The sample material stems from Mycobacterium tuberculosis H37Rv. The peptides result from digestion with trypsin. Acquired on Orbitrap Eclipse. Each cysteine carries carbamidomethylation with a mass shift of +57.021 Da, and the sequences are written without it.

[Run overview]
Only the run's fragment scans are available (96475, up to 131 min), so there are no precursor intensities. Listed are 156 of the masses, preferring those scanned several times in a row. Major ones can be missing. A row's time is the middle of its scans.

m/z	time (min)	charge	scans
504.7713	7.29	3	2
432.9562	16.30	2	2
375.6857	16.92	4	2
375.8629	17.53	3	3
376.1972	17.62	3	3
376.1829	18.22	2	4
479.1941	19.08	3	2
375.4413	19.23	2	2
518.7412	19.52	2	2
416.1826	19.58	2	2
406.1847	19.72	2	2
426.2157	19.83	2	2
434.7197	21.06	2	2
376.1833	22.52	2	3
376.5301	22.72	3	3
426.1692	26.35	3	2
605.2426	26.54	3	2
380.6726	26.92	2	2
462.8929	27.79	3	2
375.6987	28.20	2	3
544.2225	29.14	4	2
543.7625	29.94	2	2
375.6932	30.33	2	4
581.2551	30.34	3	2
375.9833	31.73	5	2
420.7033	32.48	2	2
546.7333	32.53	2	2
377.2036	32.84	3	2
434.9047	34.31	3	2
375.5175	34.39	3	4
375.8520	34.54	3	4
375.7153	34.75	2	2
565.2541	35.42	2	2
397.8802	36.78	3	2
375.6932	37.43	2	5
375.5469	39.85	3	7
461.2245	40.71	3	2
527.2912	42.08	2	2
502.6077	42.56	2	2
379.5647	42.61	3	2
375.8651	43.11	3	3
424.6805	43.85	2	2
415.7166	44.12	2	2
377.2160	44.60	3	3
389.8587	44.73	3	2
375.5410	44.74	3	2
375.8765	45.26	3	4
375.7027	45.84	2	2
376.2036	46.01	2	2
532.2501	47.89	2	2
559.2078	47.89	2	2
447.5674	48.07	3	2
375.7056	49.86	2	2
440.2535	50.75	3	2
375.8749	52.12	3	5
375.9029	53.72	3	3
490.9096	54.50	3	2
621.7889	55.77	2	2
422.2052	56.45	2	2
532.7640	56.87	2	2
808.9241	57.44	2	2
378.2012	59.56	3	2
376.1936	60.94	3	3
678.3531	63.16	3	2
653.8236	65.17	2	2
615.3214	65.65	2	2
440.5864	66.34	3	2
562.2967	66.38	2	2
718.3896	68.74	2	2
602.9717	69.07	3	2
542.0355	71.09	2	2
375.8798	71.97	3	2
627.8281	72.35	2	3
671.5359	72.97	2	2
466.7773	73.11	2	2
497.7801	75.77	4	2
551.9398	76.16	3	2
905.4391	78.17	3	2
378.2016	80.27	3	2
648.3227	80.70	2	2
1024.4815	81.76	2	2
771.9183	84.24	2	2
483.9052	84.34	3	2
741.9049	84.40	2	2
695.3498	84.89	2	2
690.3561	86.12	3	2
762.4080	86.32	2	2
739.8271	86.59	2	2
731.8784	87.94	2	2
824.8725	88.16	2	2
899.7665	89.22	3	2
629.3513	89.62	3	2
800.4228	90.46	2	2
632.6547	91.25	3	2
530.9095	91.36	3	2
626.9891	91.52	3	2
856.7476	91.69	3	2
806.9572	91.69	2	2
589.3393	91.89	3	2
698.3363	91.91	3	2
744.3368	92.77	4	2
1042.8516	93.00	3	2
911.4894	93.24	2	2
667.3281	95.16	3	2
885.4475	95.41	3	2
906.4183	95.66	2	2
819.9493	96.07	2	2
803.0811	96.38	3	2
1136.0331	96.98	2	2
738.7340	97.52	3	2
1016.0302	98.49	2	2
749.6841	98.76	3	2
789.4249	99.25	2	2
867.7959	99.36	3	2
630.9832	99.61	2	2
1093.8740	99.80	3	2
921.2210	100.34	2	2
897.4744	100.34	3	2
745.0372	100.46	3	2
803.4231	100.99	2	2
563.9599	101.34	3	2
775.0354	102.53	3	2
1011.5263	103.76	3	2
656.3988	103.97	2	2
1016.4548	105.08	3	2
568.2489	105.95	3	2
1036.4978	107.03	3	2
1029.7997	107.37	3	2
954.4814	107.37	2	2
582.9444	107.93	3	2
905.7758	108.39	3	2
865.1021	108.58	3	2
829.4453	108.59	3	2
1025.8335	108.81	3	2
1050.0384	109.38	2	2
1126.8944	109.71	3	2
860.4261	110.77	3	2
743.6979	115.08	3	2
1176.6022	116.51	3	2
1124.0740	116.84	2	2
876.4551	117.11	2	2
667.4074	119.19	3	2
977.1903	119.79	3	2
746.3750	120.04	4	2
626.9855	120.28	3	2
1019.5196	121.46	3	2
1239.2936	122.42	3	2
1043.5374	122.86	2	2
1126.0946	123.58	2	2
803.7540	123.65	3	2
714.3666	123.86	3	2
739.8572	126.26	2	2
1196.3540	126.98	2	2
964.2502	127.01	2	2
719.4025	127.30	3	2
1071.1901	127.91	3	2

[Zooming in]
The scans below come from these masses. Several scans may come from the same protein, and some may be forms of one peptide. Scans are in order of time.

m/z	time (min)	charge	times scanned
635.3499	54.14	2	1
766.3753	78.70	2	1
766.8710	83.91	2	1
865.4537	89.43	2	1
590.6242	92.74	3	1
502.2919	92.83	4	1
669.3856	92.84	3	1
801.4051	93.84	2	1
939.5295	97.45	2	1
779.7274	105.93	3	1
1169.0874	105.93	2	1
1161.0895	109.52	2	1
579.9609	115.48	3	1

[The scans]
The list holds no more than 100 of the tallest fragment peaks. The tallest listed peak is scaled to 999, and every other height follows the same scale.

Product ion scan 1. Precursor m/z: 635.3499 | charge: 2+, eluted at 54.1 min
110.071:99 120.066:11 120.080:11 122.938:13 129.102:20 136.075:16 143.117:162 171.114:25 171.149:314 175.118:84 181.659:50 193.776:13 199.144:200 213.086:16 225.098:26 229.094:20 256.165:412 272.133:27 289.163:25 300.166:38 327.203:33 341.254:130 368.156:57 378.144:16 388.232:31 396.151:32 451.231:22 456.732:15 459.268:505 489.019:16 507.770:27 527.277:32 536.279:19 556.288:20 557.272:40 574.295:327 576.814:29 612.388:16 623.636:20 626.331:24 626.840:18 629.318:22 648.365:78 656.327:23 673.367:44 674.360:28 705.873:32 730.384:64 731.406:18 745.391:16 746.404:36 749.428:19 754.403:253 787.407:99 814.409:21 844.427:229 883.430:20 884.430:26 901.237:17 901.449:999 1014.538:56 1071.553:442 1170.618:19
ID: VVGIGGGGVN(deam)AVNR
Estimated probability: 99%
From: Cell division protein FtsZ (ftsZ, P9WN95)
Ion assignments:
175.118	y(1)
289.163	y(2)
388.232	y(3)
459.268	y(4)
574.295	y(5)
673.367	y(6)
730.384	y(7)
787.407	y(8)
844.427	y(9)
901.449	y(10)
451.231	y(10)++
1014.538	y(11)
507.770	y(11)++
1071.553	y(12)
536.279	y(12)++
1170.618	y(13)
199.144	b(2)
256.165	b(3)
272.133	y(2)-NH3
557.272	y(5)-NH3
656.327	y(6)-NH3
884.430	y(10)-NH3
171.149	a(2)
626.840	p-NH3++
143.117	internal-GI-CO
171.114	internal-GI
229.094	internal-GGGG
327.203	internal-VGIG

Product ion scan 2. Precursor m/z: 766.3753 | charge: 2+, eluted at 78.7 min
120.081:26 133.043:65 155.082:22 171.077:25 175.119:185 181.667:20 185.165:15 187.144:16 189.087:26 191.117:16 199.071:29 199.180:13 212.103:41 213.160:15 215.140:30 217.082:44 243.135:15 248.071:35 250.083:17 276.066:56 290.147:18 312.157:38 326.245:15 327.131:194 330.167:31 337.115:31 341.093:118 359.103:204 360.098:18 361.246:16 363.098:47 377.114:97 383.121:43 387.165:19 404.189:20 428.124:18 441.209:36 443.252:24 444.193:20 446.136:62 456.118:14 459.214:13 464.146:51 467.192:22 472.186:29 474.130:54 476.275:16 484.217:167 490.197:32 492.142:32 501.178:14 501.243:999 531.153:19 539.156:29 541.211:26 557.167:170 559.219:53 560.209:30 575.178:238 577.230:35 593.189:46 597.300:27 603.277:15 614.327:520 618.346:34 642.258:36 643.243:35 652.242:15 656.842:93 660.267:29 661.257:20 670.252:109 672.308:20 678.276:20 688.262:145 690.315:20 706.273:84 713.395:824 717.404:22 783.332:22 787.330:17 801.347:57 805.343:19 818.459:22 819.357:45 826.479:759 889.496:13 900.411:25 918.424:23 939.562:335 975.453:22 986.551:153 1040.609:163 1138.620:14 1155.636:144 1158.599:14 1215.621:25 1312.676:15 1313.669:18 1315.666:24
ID: ESCDTLIVIPNDR
Estimated probability: 99%
From: Cell division protein FtsZ (ftsZ, P9WN95)
Ion assignments:
175.119	y(1)
290.147	y(2)
404.189	y(3)
501.243	y(4)
614.327	y(5)
713.395	y(6)
826.479	y(7)
939.562	y(8)
1040.609	y(9)
1155.636	y(10)
1315.666	y(11)
217.082	b(2)
377.114	b(3)
492.142	b(4)
593.189	b(5)
706.273	b(6)
819.357	b(7)
918.424	b(8)
387.165	y(3)-NH3
484.217	y(4)-NH3
597.300	y(5)-NH3
1138.620	y(10)-NH3
199.071	b(2)-H2O
359.103	b(3)-H2O
474.130	b(4)-H2O
575.178	b(5)-H2O
688.262	b(6)-H2O
801.347	b(7)-H2O
900.411	b(8)-H2O
189.087	a(2)
464.146	a(4)
678.276	a(6)
185.165	internal-IV-CO
187.144	internal-TL-CO
212.103	internal-PN
213.160	internal-IV
215.140	internal-TL
248.071	internal-SC
276.066	internal-CD
312.157	internal-DTL-H2O
326.245	internal-LIV
327.131	internal-PND
330.167	internal-DTL
363.098	internal-SCD
443.252	internal-DTLI
490.197	internal-CDTL
133.043	imm. C(cam)
Another precursor seems to contribute: FAPGGDPATVAADTLK, charge 2, m/z 765.89; its peaks: y(3) 361.246, y(4) 476.275, y(6) 618.346, y(8) 818.459, y(9) 889.496, y(10) 986.551, y(12) 1158.599, y(13) 1215.621, y(14) 1312.676

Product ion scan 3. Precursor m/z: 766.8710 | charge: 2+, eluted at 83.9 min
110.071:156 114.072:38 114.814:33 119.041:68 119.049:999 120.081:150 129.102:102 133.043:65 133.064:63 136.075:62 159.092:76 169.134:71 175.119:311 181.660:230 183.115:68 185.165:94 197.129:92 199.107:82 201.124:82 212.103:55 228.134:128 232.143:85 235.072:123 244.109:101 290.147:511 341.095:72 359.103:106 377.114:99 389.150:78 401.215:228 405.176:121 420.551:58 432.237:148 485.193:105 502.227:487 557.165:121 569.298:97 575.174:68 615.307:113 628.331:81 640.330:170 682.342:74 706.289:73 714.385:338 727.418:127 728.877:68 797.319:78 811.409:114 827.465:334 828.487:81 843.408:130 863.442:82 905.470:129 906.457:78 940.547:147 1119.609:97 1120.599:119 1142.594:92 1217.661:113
Against scan 2, the neutral mass is about 0.99 Da heavier. The peaks in common include scan 2's b(3), y(1) and y(2). Shifted by that mass: scan 2's y(3) to 405.176, y(4) to 502.227, y(5) to 615.307, y(6) to 714.385, y(7) to 827.465.
ID: ESCDTLIVIPN(deam)DR
Estimated probability: 99%
From: Cell division protein FtsZ (ftsZ, P9WN95)
Ion assignments:
175.119	y(1)
290.147	y(2)
405.176	y(3)
502.227	y(4)
615.307	y(5)
714.385	y(6)
827.465	y(7)
940.547	y(8)
377.114	b(3)
359.103	b(3)-H2O
575.174	b(5)-H2O
133.043	imm. C(cam)

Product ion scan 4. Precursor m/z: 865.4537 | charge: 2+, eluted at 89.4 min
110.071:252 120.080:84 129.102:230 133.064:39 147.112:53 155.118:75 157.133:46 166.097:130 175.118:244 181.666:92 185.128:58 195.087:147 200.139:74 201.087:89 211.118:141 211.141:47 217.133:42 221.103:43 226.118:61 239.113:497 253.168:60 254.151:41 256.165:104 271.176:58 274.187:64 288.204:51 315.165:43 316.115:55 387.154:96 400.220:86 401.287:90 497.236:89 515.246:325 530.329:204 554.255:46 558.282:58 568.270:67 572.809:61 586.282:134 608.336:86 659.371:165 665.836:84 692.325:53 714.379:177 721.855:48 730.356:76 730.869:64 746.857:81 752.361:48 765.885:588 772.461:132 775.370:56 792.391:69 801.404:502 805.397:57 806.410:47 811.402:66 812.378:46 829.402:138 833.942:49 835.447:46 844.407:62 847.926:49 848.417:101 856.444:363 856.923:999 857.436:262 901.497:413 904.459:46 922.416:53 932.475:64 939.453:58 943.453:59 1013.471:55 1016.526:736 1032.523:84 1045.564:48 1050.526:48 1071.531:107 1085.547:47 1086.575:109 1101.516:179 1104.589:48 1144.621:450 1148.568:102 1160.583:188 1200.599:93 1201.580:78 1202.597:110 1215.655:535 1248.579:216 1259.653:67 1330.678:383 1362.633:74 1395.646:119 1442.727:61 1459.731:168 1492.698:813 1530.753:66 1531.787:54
ID: KAAEDAKDEIEELLR
Estimated probability: 99%
From: Cell division protein FtsZ (ftsZ, P9WN95)
Ion assignments:
175.118	y(1)
288.204	y(2)
401.287	y(3)
530.329	y(4)
659.371	y(5)
772.461	y(6)
901.497	y(7)
1016.526	y(8)
1144.621	y(9)
572.809	y(9)++
1215.655	y(10)
608.336	y(10)++
1330.678	y(11)
665.836	y(11)++
1459.731	y(12)
730.356	y(12)++
1530.753	y(13)
765.885	y(13)++
801.404	y(14)++
200.139	b(2)
271.176	b(3)
400.220	b(4)
515.246	b(5)
586.282	b(6)
714.379	b(7)
829.402	b(8)
1071.531	b(10)
721.855	b(13)++
792.391	y(14)-H2O++
253.168	b(3)-H2O
254.151	b(3)-NH3
497.236	b(5)-H2O
568.270	b(6)-H2O
811.402	b(8)-H2O
812.378	b(8)-NH3
856.444	p-H2O++
201.087	internal-AE
315.165	internal-DAK
316.115	internal-AED
387.154	internal-AAED

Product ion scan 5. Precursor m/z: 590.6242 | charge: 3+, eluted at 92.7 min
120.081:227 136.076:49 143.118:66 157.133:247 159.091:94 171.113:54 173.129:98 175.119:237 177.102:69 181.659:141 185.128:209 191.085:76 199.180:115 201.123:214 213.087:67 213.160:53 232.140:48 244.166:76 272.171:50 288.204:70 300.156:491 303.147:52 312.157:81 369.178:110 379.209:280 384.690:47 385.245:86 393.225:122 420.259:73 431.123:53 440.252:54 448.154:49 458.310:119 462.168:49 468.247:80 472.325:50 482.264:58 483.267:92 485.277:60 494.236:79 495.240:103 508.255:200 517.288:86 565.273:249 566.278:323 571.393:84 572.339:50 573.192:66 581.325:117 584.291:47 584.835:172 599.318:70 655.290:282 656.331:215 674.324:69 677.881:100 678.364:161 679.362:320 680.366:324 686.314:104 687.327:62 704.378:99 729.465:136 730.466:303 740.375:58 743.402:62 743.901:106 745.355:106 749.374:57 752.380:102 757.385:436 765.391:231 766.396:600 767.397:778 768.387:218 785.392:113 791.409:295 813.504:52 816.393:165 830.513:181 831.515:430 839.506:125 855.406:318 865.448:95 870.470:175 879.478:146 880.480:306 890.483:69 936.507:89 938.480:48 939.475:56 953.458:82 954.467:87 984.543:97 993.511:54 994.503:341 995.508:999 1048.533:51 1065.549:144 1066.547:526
ID: LLQM(ox)GDAAVSLM(ox)DAFR
Estimated probability: 90%
From: Cell division protein FtsZ (ftsZ, P9WN95)
Ion assignments:
175.119	y(1)
393.225	y(3)
508.255	y(4)
655.290	y(5)
384.690	y(6)++
855.406	y(7)
954.467	y(8)
674.324	b(6)
745.355	b(7)
816.393	b(8)
704.378	y(6)-CH4SO
791.409	y(7)-CH4SO
199.180	a(2)
120.081	imm. F

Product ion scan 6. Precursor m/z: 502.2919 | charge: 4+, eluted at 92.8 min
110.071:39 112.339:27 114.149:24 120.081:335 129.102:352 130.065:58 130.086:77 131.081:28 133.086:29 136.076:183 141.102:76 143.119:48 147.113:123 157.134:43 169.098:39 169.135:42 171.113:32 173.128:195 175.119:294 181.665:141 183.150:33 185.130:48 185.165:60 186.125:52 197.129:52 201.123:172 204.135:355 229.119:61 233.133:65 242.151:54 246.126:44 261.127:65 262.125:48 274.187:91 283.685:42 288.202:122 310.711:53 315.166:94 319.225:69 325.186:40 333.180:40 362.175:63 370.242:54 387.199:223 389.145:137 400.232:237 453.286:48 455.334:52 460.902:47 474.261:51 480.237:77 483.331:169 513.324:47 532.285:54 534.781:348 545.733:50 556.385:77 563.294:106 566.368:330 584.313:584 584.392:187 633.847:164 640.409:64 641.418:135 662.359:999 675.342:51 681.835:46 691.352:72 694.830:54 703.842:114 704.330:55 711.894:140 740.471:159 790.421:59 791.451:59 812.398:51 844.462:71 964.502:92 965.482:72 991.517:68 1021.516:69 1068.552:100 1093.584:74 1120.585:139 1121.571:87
ID: KLGALTVGVVTRPFSFEGK
Estimated probability: 99%
From: Cell division protein FtsZ (ftsZ, P9WN95)
Ion assignments:
147.113	y(1)
204.135	y(2)
333.180	y(3)
1068.552	y(9)
534.781	y(9)++
584.313	y(10)++
633.847	y(11)++
662.359	y(12)++
711.894	y(13)++
370.242	b(4)
483.331	b(5)
740.471	b(8)
129.102	y(1)-H2O
130.086	y(1)-NH3
186.125	y(2)-H2O
315.166	y(3)-H2O
141.102	b(3)-H2O++
566.368	b(6)-H2O
283.685	b(6)-H2O++
455.334	a(5)
143.119	internal-LG-CO
157.134	internal-AL-CO
171.113	internal-LG
173.128	internal-TV-CO
185.130	internal-AL
201.123	internal-TV
242.151	internal-LGA
120.081	imm. F

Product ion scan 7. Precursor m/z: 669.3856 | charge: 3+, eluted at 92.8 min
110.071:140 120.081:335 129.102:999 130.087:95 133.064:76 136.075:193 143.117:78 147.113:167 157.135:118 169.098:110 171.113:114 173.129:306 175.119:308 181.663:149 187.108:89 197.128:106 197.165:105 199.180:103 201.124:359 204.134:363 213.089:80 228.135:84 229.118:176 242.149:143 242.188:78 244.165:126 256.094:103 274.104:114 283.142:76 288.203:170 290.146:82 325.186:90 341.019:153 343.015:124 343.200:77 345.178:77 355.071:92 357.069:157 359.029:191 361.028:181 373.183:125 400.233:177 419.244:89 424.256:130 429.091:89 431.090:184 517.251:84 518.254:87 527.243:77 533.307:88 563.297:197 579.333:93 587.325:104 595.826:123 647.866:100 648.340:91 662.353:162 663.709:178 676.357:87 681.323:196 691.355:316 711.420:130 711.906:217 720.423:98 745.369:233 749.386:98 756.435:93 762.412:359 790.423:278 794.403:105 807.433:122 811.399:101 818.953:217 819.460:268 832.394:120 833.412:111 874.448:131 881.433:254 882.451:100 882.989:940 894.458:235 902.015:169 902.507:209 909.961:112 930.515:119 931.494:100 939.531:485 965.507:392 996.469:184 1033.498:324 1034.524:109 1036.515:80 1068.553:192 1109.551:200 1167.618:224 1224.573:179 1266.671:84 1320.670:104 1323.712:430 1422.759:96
The same neutral mass as scan 6, in a different charge state and at about the same time. Recurring here: that scan's y(1), y(2), y(9) and y(12)++.
ID: KLGALTVGVVTRPFSFEGK
Estimated probability: 99%
From: Cell division protein FtsZ (ftsZ, P9WN95)
Ion assignments:
147.113	y(1)
204.134	y(2)
811.399	y(7)
1068.553	y(9)
1167.618	y(10)
1266.671	y(11)
1323.712	y(12)
662.353	y(12)++
1422.759	y(13)
762.412	y(14)++
818.953	y(15)++
882.989	y(17)++
939.531	y(18)++
242.188	b(2)
902.015	b(17)++
930.515	b(18)++
129.102	y(1)-H2O
130.087	y(1)-NH3
187.108	y(2)-NH3
663.709	p-NH3+++
242.149	internal-LGA
343.200	internal-GALT
120.081	imm. F
819.460	y(15)++ isotope

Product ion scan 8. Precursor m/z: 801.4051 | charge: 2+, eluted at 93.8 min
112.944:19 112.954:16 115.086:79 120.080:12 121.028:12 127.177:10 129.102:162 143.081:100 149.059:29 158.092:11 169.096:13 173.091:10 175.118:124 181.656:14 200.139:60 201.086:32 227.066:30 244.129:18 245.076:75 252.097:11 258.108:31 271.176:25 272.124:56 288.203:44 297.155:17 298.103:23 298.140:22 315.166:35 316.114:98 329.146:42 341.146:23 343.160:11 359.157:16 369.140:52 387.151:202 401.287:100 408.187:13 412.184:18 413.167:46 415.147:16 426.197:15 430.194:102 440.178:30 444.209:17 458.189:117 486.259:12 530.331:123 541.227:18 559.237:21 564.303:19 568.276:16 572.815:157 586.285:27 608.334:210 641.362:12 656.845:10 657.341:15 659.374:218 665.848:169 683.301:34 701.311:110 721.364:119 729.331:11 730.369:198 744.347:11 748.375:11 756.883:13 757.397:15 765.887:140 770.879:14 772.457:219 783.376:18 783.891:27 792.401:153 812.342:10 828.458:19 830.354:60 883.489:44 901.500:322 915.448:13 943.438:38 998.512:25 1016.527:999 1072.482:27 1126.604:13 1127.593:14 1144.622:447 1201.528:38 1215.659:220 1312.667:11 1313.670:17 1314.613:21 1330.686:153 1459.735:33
Compared with scan 4, the neutral mass is about 128.10 Da lighter. Shared peaks include scan 4's y(9)++, y(10), y(10)++, y(11), y(11)++, y(12), y(12)++ and y(13)++. Moved by the same mass: that scan's b(3) to 143.081 (b(2) here), b(4) to 272.124 (b(3) here), b(5) to 387.151 (b(4) here), b(6) to 458.189 (b(5) here), b(7) to 586.285 (b(6) here).
ID: AAEDAKDEIEELLR
Estimated probability: 99%
From: Cell division protein FtsZ (ftsZ, P9WN95)
Ion assignments:
175.118	y(1)
288.203	y(2)
401.287	y(3)
530.331	y(4)
659.374	y(5)
772.457	y(6)
901.500	y(7)
1016.527	y(8)
1144.622	y(9)
572.815	y(9)++
1215.659	y(10)
608.334	y(10)++
1330.686	y(11)
665.848	y(11)++
1459.735	y(12)
730.369	y(12)++
765.887	y(13)++
143.081	b(2)
272.124	b(3)
387.151	b(4)
458.189	b(5)
586.285	b(6)
701.311	b(7)
830.354	b(8)
943.438	b(9)
1072.482	b(10)
1201.528	b(11)
1314.613	b(12)
158.092	y(1)-NH3
271.176	y(2)-NH3
641.362	y(5)-H2O
883.489	y(7)-H2O
998.512	y(8)-H2O
1126.604	y(9)-H2O
1127.593	y(9)-NH3
564.303	y(9)-NH3++
1312.667	y(11)-H2O
1313.670	y(11)-NH3
656.845	y(11)-H2O++
721.364	y(12)-H2O++
756.883	y(13)-H2O++
369.140	b(4)-H2O
440.178	b(5)-H2O
568.276	b(6)-H2O
683.301	b(7)-H2O
812.342	b(8)-H2O
115.086	a(2)
244.129	a(3)
359.157	a(4)
430.194	a(5)
915.448	a(9)
792.401	p-H2O++
173.091	internal-AE-CO
200.139	internal-AK
201.086	internal-AE
227.066	internal-ED-H2O
245.076	internal-ED
298.103	internal-AED-H2O
315.166	internal-DAK
316.114	internal-AED
444.209	internal-EDAK
486.259	internal-KDEI
657.341	y(11)-H2O++ isotope

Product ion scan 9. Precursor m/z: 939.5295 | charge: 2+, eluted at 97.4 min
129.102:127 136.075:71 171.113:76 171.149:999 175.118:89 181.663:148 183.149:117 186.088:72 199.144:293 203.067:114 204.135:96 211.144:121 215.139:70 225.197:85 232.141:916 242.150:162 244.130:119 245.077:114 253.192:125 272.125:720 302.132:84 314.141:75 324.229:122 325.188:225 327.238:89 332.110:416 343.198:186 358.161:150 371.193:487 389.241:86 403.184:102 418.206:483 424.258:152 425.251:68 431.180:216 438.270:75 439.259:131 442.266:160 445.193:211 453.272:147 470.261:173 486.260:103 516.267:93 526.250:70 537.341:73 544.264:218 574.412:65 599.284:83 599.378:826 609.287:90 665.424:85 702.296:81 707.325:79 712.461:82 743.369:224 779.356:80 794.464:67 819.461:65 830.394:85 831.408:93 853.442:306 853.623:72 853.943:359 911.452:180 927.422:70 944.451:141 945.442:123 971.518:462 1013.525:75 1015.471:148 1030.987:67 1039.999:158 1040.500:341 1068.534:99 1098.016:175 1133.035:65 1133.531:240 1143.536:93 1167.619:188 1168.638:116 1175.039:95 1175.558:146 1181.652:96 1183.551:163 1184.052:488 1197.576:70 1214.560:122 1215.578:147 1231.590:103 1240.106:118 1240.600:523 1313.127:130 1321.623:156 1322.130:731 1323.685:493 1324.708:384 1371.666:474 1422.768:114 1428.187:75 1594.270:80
Against scan 7, the neutral mass is about 128.09 Da lighter. Shared peaks include that scan's y(2), y(10) and y(13).
ID: LGALTVGVVTRPFSFEGK
Estimated probability: 85%
From: Cell division protein FtsZ (ftsZ, P9WN95)
Ion assignments:
204.135	y(2)
1167.619	y(10)
1422.768	y(13)
171.113	b(2)
242.150	b(3)
129.102	y(1)-H2O
438.270	b(5)-H2O
537.341	b(6)-H2O
Another precursor seems to contribute: VVDGVVSDEIVYLTADEEDRHVVAQANSPIDADGR, charge 4, m/z 939.21; its peaks: y(1) 175.118, b(2) 199.144, y(2) 232.141, b(4) 371.193, y(4) 418.206, b(5) 470.261, y(7) 743.369, y(9) 944.451, y(11) 1143.536

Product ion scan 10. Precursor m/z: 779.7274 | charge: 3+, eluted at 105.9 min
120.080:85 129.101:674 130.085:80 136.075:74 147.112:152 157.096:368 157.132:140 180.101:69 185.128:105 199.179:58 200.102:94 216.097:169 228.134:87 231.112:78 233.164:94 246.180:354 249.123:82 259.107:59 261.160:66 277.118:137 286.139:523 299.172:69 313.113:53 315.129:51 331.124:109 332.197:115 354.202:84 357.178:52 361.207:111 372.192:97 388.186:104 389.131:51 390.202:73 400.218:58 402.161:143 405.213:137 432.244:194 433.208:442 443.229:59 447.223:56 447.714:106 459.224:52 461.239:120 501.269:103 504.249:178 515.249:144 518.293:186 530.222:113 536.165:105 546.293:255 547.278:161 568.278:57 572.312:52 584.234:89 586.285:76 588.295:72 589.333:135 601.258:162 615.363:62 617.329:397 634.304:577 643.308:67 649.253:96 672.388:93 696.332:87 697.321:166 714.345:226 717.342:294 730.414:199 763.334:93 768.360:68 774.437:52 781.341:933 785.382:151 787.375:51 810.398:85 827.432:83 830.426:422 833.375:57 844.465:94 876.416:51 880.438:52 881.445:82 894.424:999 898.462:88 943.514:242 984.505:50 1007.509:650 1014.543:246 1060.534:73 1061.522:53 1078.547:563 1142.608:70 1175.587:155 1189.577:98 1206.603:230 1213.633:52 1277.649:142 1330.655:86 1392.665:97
ID: GVEFIAINTDAQALLM(ox)SDADVK
Estimated probability: 99%
From: Cell division protein FtsZ (ftsZ, P9WN95)
Ion assignments:
147.112	y(1)
246.180	y(2)
361.207	y(3)
432.244	y(4)
547.278	y(5)
634.304	y(6)
781.341	y(7)
894.424	y(8)
447.714	y(8)++
1007.509	y(9)
1078.547	y(10)
1206.603	y(11)
1277.649	y(12)
1392.665	y(13)
157.096	b(2)
286.139	b(3)
433.208	b(4)
546.293	b(5)
617.329	b(6)
730.414	b(7)
844.465	b(8)
1060.534	b(10)
1330.655	b(13)
130.085	y(1)-NH3
717.342	y(7)-CH4SO
763.334	y(7)-H2O
830.426	y(8)-CH4SO
876.416	y(8)-H2O
943.514	y(9)-CH4SO
1014.543	y(10)-CH4SO
1061.522	y(10)-NH3
1142.608	y(11)-CH4SO
1189.577	y(11)-NH3
827.432	b(8)-NH3
129.101	a(2)
405.213	a(4)
518.293	a(5)
589.333	a(6)
157.132	internal-IA-CO
185.128	internal-IA
200.102	internal-AQ
216.097	internal-NT
228.134	internal-IN
233.164	internal-FI-CO
249.123	internal-EF-CO
259.107	internal-EF-H2O
261.160	internal-FI
277.118	internal-EF
299.172	internal-AIN
313.113	internal-NTD-H2O
315.129	internal-DAQ
331.124	internal-NTD
332.197	internal-FIA
372.192	internal-EFI-H2O
389.131	internal-SDAD
390.202	internal-EFI
400.218	internal-AINT
402.161	internal-NTDA
461.239	internal-EFIA
120.080	imm. F

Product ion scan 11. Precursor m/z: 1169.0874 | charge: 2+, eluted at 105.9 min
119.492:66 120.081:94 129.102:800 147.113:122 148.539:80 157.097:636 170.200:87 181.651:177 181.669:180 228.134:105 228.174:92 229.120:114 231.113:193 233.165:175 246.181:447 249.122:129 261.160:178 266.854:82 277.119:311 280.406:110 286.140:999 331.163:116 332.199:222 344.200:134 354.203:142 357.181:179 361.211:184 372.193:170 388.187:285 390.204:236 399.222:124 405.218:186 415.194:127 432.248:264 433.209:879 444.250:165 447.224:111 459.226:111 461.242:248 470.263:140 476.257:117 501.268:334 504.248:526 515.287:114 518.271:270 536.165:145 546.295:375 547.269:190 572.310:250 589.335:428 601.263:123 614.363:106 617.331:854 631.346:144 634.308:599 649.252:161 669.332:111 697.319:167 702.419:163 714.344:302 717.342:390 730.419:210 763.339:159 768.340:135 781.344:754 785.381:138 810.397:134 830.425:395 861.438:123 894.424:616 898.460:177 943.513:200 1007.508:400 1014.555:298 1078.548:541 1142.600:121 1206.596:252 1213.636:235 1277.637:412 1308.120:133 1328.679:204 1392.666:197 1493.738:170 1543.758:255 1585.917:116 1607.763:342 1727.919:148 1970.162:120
The same neutral mass as scan 10, in a different charge state and at about the same time. Shared peaks include that scan's y(6), y(7), y(8), y(9), y(10), y(11), y(12) and y(13).
ID: GVEFIAINTDAQALLM(ox)SDADVK
Estimated probability: 99%
From: Cell division protein FtsZ (ftsZ, P9WN95)
Ion assignments:
147.113	y(1)
246.181	y(2)
361.211	y(3)
432.248	y(4)
547.269	y(5)
634.308	y(6)
781.344	y(7)
894.424	y(8)
1007.508	y(9)
1078.548	y(10)
1206.596	y(11)
1277.637	y(12)
1392.666	y(13)
1493.738	y(14)
1607.763	y(15)
157.097	b(2)
286.140	b(3)
433.209	b(4)
546.295	b(5)
617.331	b(6)
730.419	b(7)
717.342	y(7)-CH4SO
763.339	y(7)-H2O
830.425	y(8)-CH4SO
943.513	y(9)-CH4SO
1014.555	y(10)-CH4SO
1328.679	y(13)-CH4SO
1543.758	y(15)-CH4SO
415.194	b(4)-H2O
129.102	a(2)
589.335	a(6)
702.419	a(7)
228.134	internal-IN
229.120	internal-VE
233.165	internal-FI-CO
249.122	internal-EF-CO
261.160	internal-FI
277.119	internal-EF
332.199	internal-FIA
372.193	internal-EFI-H2O
390.204	internal-EFI
461.242	internal-EFIA
120.081	imm. F

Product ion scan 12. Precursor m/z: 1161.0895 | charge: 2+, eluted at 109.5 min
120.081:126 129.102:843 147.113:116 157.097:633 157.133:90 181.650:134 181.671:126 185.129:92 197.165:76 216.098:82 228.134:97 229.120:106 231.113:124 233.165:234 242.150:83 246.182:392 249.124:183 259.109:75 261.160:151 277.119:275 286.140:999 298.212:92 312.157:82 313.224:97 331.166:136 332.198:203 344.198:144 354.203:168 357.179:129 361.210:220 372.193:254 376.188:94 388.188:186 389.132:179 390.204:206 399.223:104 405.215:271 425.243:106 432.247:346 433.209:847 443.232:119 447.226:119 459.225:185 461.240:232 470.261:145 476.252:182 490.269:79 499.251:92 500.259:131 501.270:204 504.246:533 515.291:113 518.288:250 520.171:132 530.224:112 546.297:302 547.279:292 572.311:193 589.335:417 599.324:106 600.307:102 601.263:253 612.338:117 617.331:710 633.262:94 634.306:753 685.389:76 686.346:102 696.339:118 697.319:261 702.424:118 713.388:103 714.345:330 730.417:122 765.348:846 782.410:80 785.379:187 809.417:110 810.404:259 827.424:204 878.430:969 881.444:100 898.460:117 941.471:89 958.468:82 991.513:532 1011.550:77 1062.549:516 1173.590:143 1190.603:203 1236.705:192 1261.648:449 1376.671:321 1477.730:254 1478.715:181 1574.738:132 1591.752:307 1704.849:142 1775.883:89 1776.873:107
Compared with scan 11, this peptide measures about 16.00 Da lighter. Shared peaks include that scan's b(6), b(7), y(1), y(2), y(3), y(4), y(5) and y(6). Shifted by that mass: scan 11's y(7) to 765.348, y(8) to 878.430, y(9) to 991.513, y(10) to 1062.549, y(11) to 1190.603.
ID: GVEFIAINTDAQALLMSDADVK
Estimated probability: 99%
From: Cell division protein FtsZ (ftsZ, P9WN95)
Ion assignments:
147.113	y(1)
246.182	y(2)
361.210	y(3)
432.247	y(4)
547.279	y(5)
634.306	y(6)
765.348	y(7)
878.430	y(8)
991.513	y(9)
1062.549	y(10)
1190.603	y(11)
1261.648	y(12)
1376.671	y(13)
1477.730	y(14)
1591.752	y(15)
1704.849	y(16)
1775.883	y(17)
157.097	b(2)
286.140	b(3)
433.209	b(4)
546.297	b(5)
617.331	b(6)
730.417	b(7)
1173.590	y(11)-NH3
1574.738	y(15)-NH3
599.324	b(6)-H2O
827.424	b(8)-NH3
129.102	a(2)
405.215	a(4)
589.335	a(6)
702.424	a(7)
157.133	internal-IA-CO
185.129	internal-IA
216.098	internal-NT
228.134	internal-IN
229.120	internal-VE
233.165	internal-FI-CO
249.124	internal-EF-CO
259.109	internal-EF-H2O
261.160	internal-FI
277.119	internal-EF
298.212	internal-IAI
332.198	internal-FIA
372.193	internal-EFI-H2O
376.188	internal-VEF
389.132	internal-SDAD
390.204	internal-EFI
461.240	internal-EFIA
120.081	imm. F
1776.873	y(17) isotope

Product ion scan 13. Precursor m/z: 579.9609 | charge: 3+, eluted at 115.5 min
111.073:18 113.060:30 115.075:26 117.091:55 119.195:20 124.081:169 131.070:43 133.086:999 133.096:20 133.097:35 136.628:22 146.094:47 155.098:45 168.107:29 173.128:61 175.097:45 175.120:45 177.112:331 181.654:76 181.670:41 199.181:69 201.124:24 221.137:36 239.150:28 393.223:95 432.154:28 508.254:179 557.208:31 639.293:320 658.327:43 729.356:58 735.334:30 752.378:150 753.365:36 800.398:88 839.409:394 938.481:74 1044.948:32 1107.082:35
Against scan 5, this peptide measures about 31.99 Da lighter. Shared peaks include scan 5's y(1), y(3) and y(4).
ID: LLQMGDAAVSLMDAFR
Estimated probability: 99%
From: Cell division protein FtsZ (ftsZ, P9WN95)
Ion assignments:
175.120	y(1)
393.223	y(3)
508.254	y(4)
639.293	y(5)
752.378	y(6)
839.409	y(7)
938.481	y(8)
658.327	b(6)
729.356	b(7)
800.398	b(8)
199.181	a(2)
432.154	internal-QMGD

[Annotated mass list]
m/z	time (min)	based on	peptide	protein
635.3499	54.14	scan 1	VVGIGGGGVN(deam)AVNR	ftsZ
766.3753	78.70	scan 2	ESCDTLIVIPNDR	ftsZ
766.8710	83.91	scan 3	ESCDTLIVIPN(deam)DR	ftsZ
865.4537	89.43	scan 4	KAAEDAKDEIEELLR	ftsZ
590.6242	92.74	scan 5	LLQM(ox)GDAAVSLM(ox)DAFR	ftsZ
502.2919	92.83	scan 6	KLGALTVGVVTRPFSFEGK	ftsZ
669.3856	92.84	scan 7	KLGALTVGVVTRPFSFEGK	ftsZ
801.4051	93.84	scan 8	AAEDAKDEIEELLR	ftsZ
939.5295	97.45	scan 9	LGALTVGVVTRPFSFEGK	ftsZ
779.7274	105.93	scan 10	GVEFIAINTDAQALLM(ox)SDADVK	ftsZ
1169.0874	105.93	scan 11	GVEFIAINTDAQALLM(ox)SDADVK	ftsZ
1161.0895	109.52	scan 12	GVEFIAINTDAQALLMSDADVK	ftsZ
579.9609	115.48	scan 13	LLQMGDAAVSLMDAFR	ftsZ

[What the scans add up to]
- Scans 1, 2, 3, 4, 5, 6, 7, 8, 9, 10, 11, 12 and 13: 8 peptides of Cell division protein FtsZ (ftsZ, P9WN95). These scans cover residues 13-26, 34-55, 77-91, 120-138 and 153-181 of its 379 residues.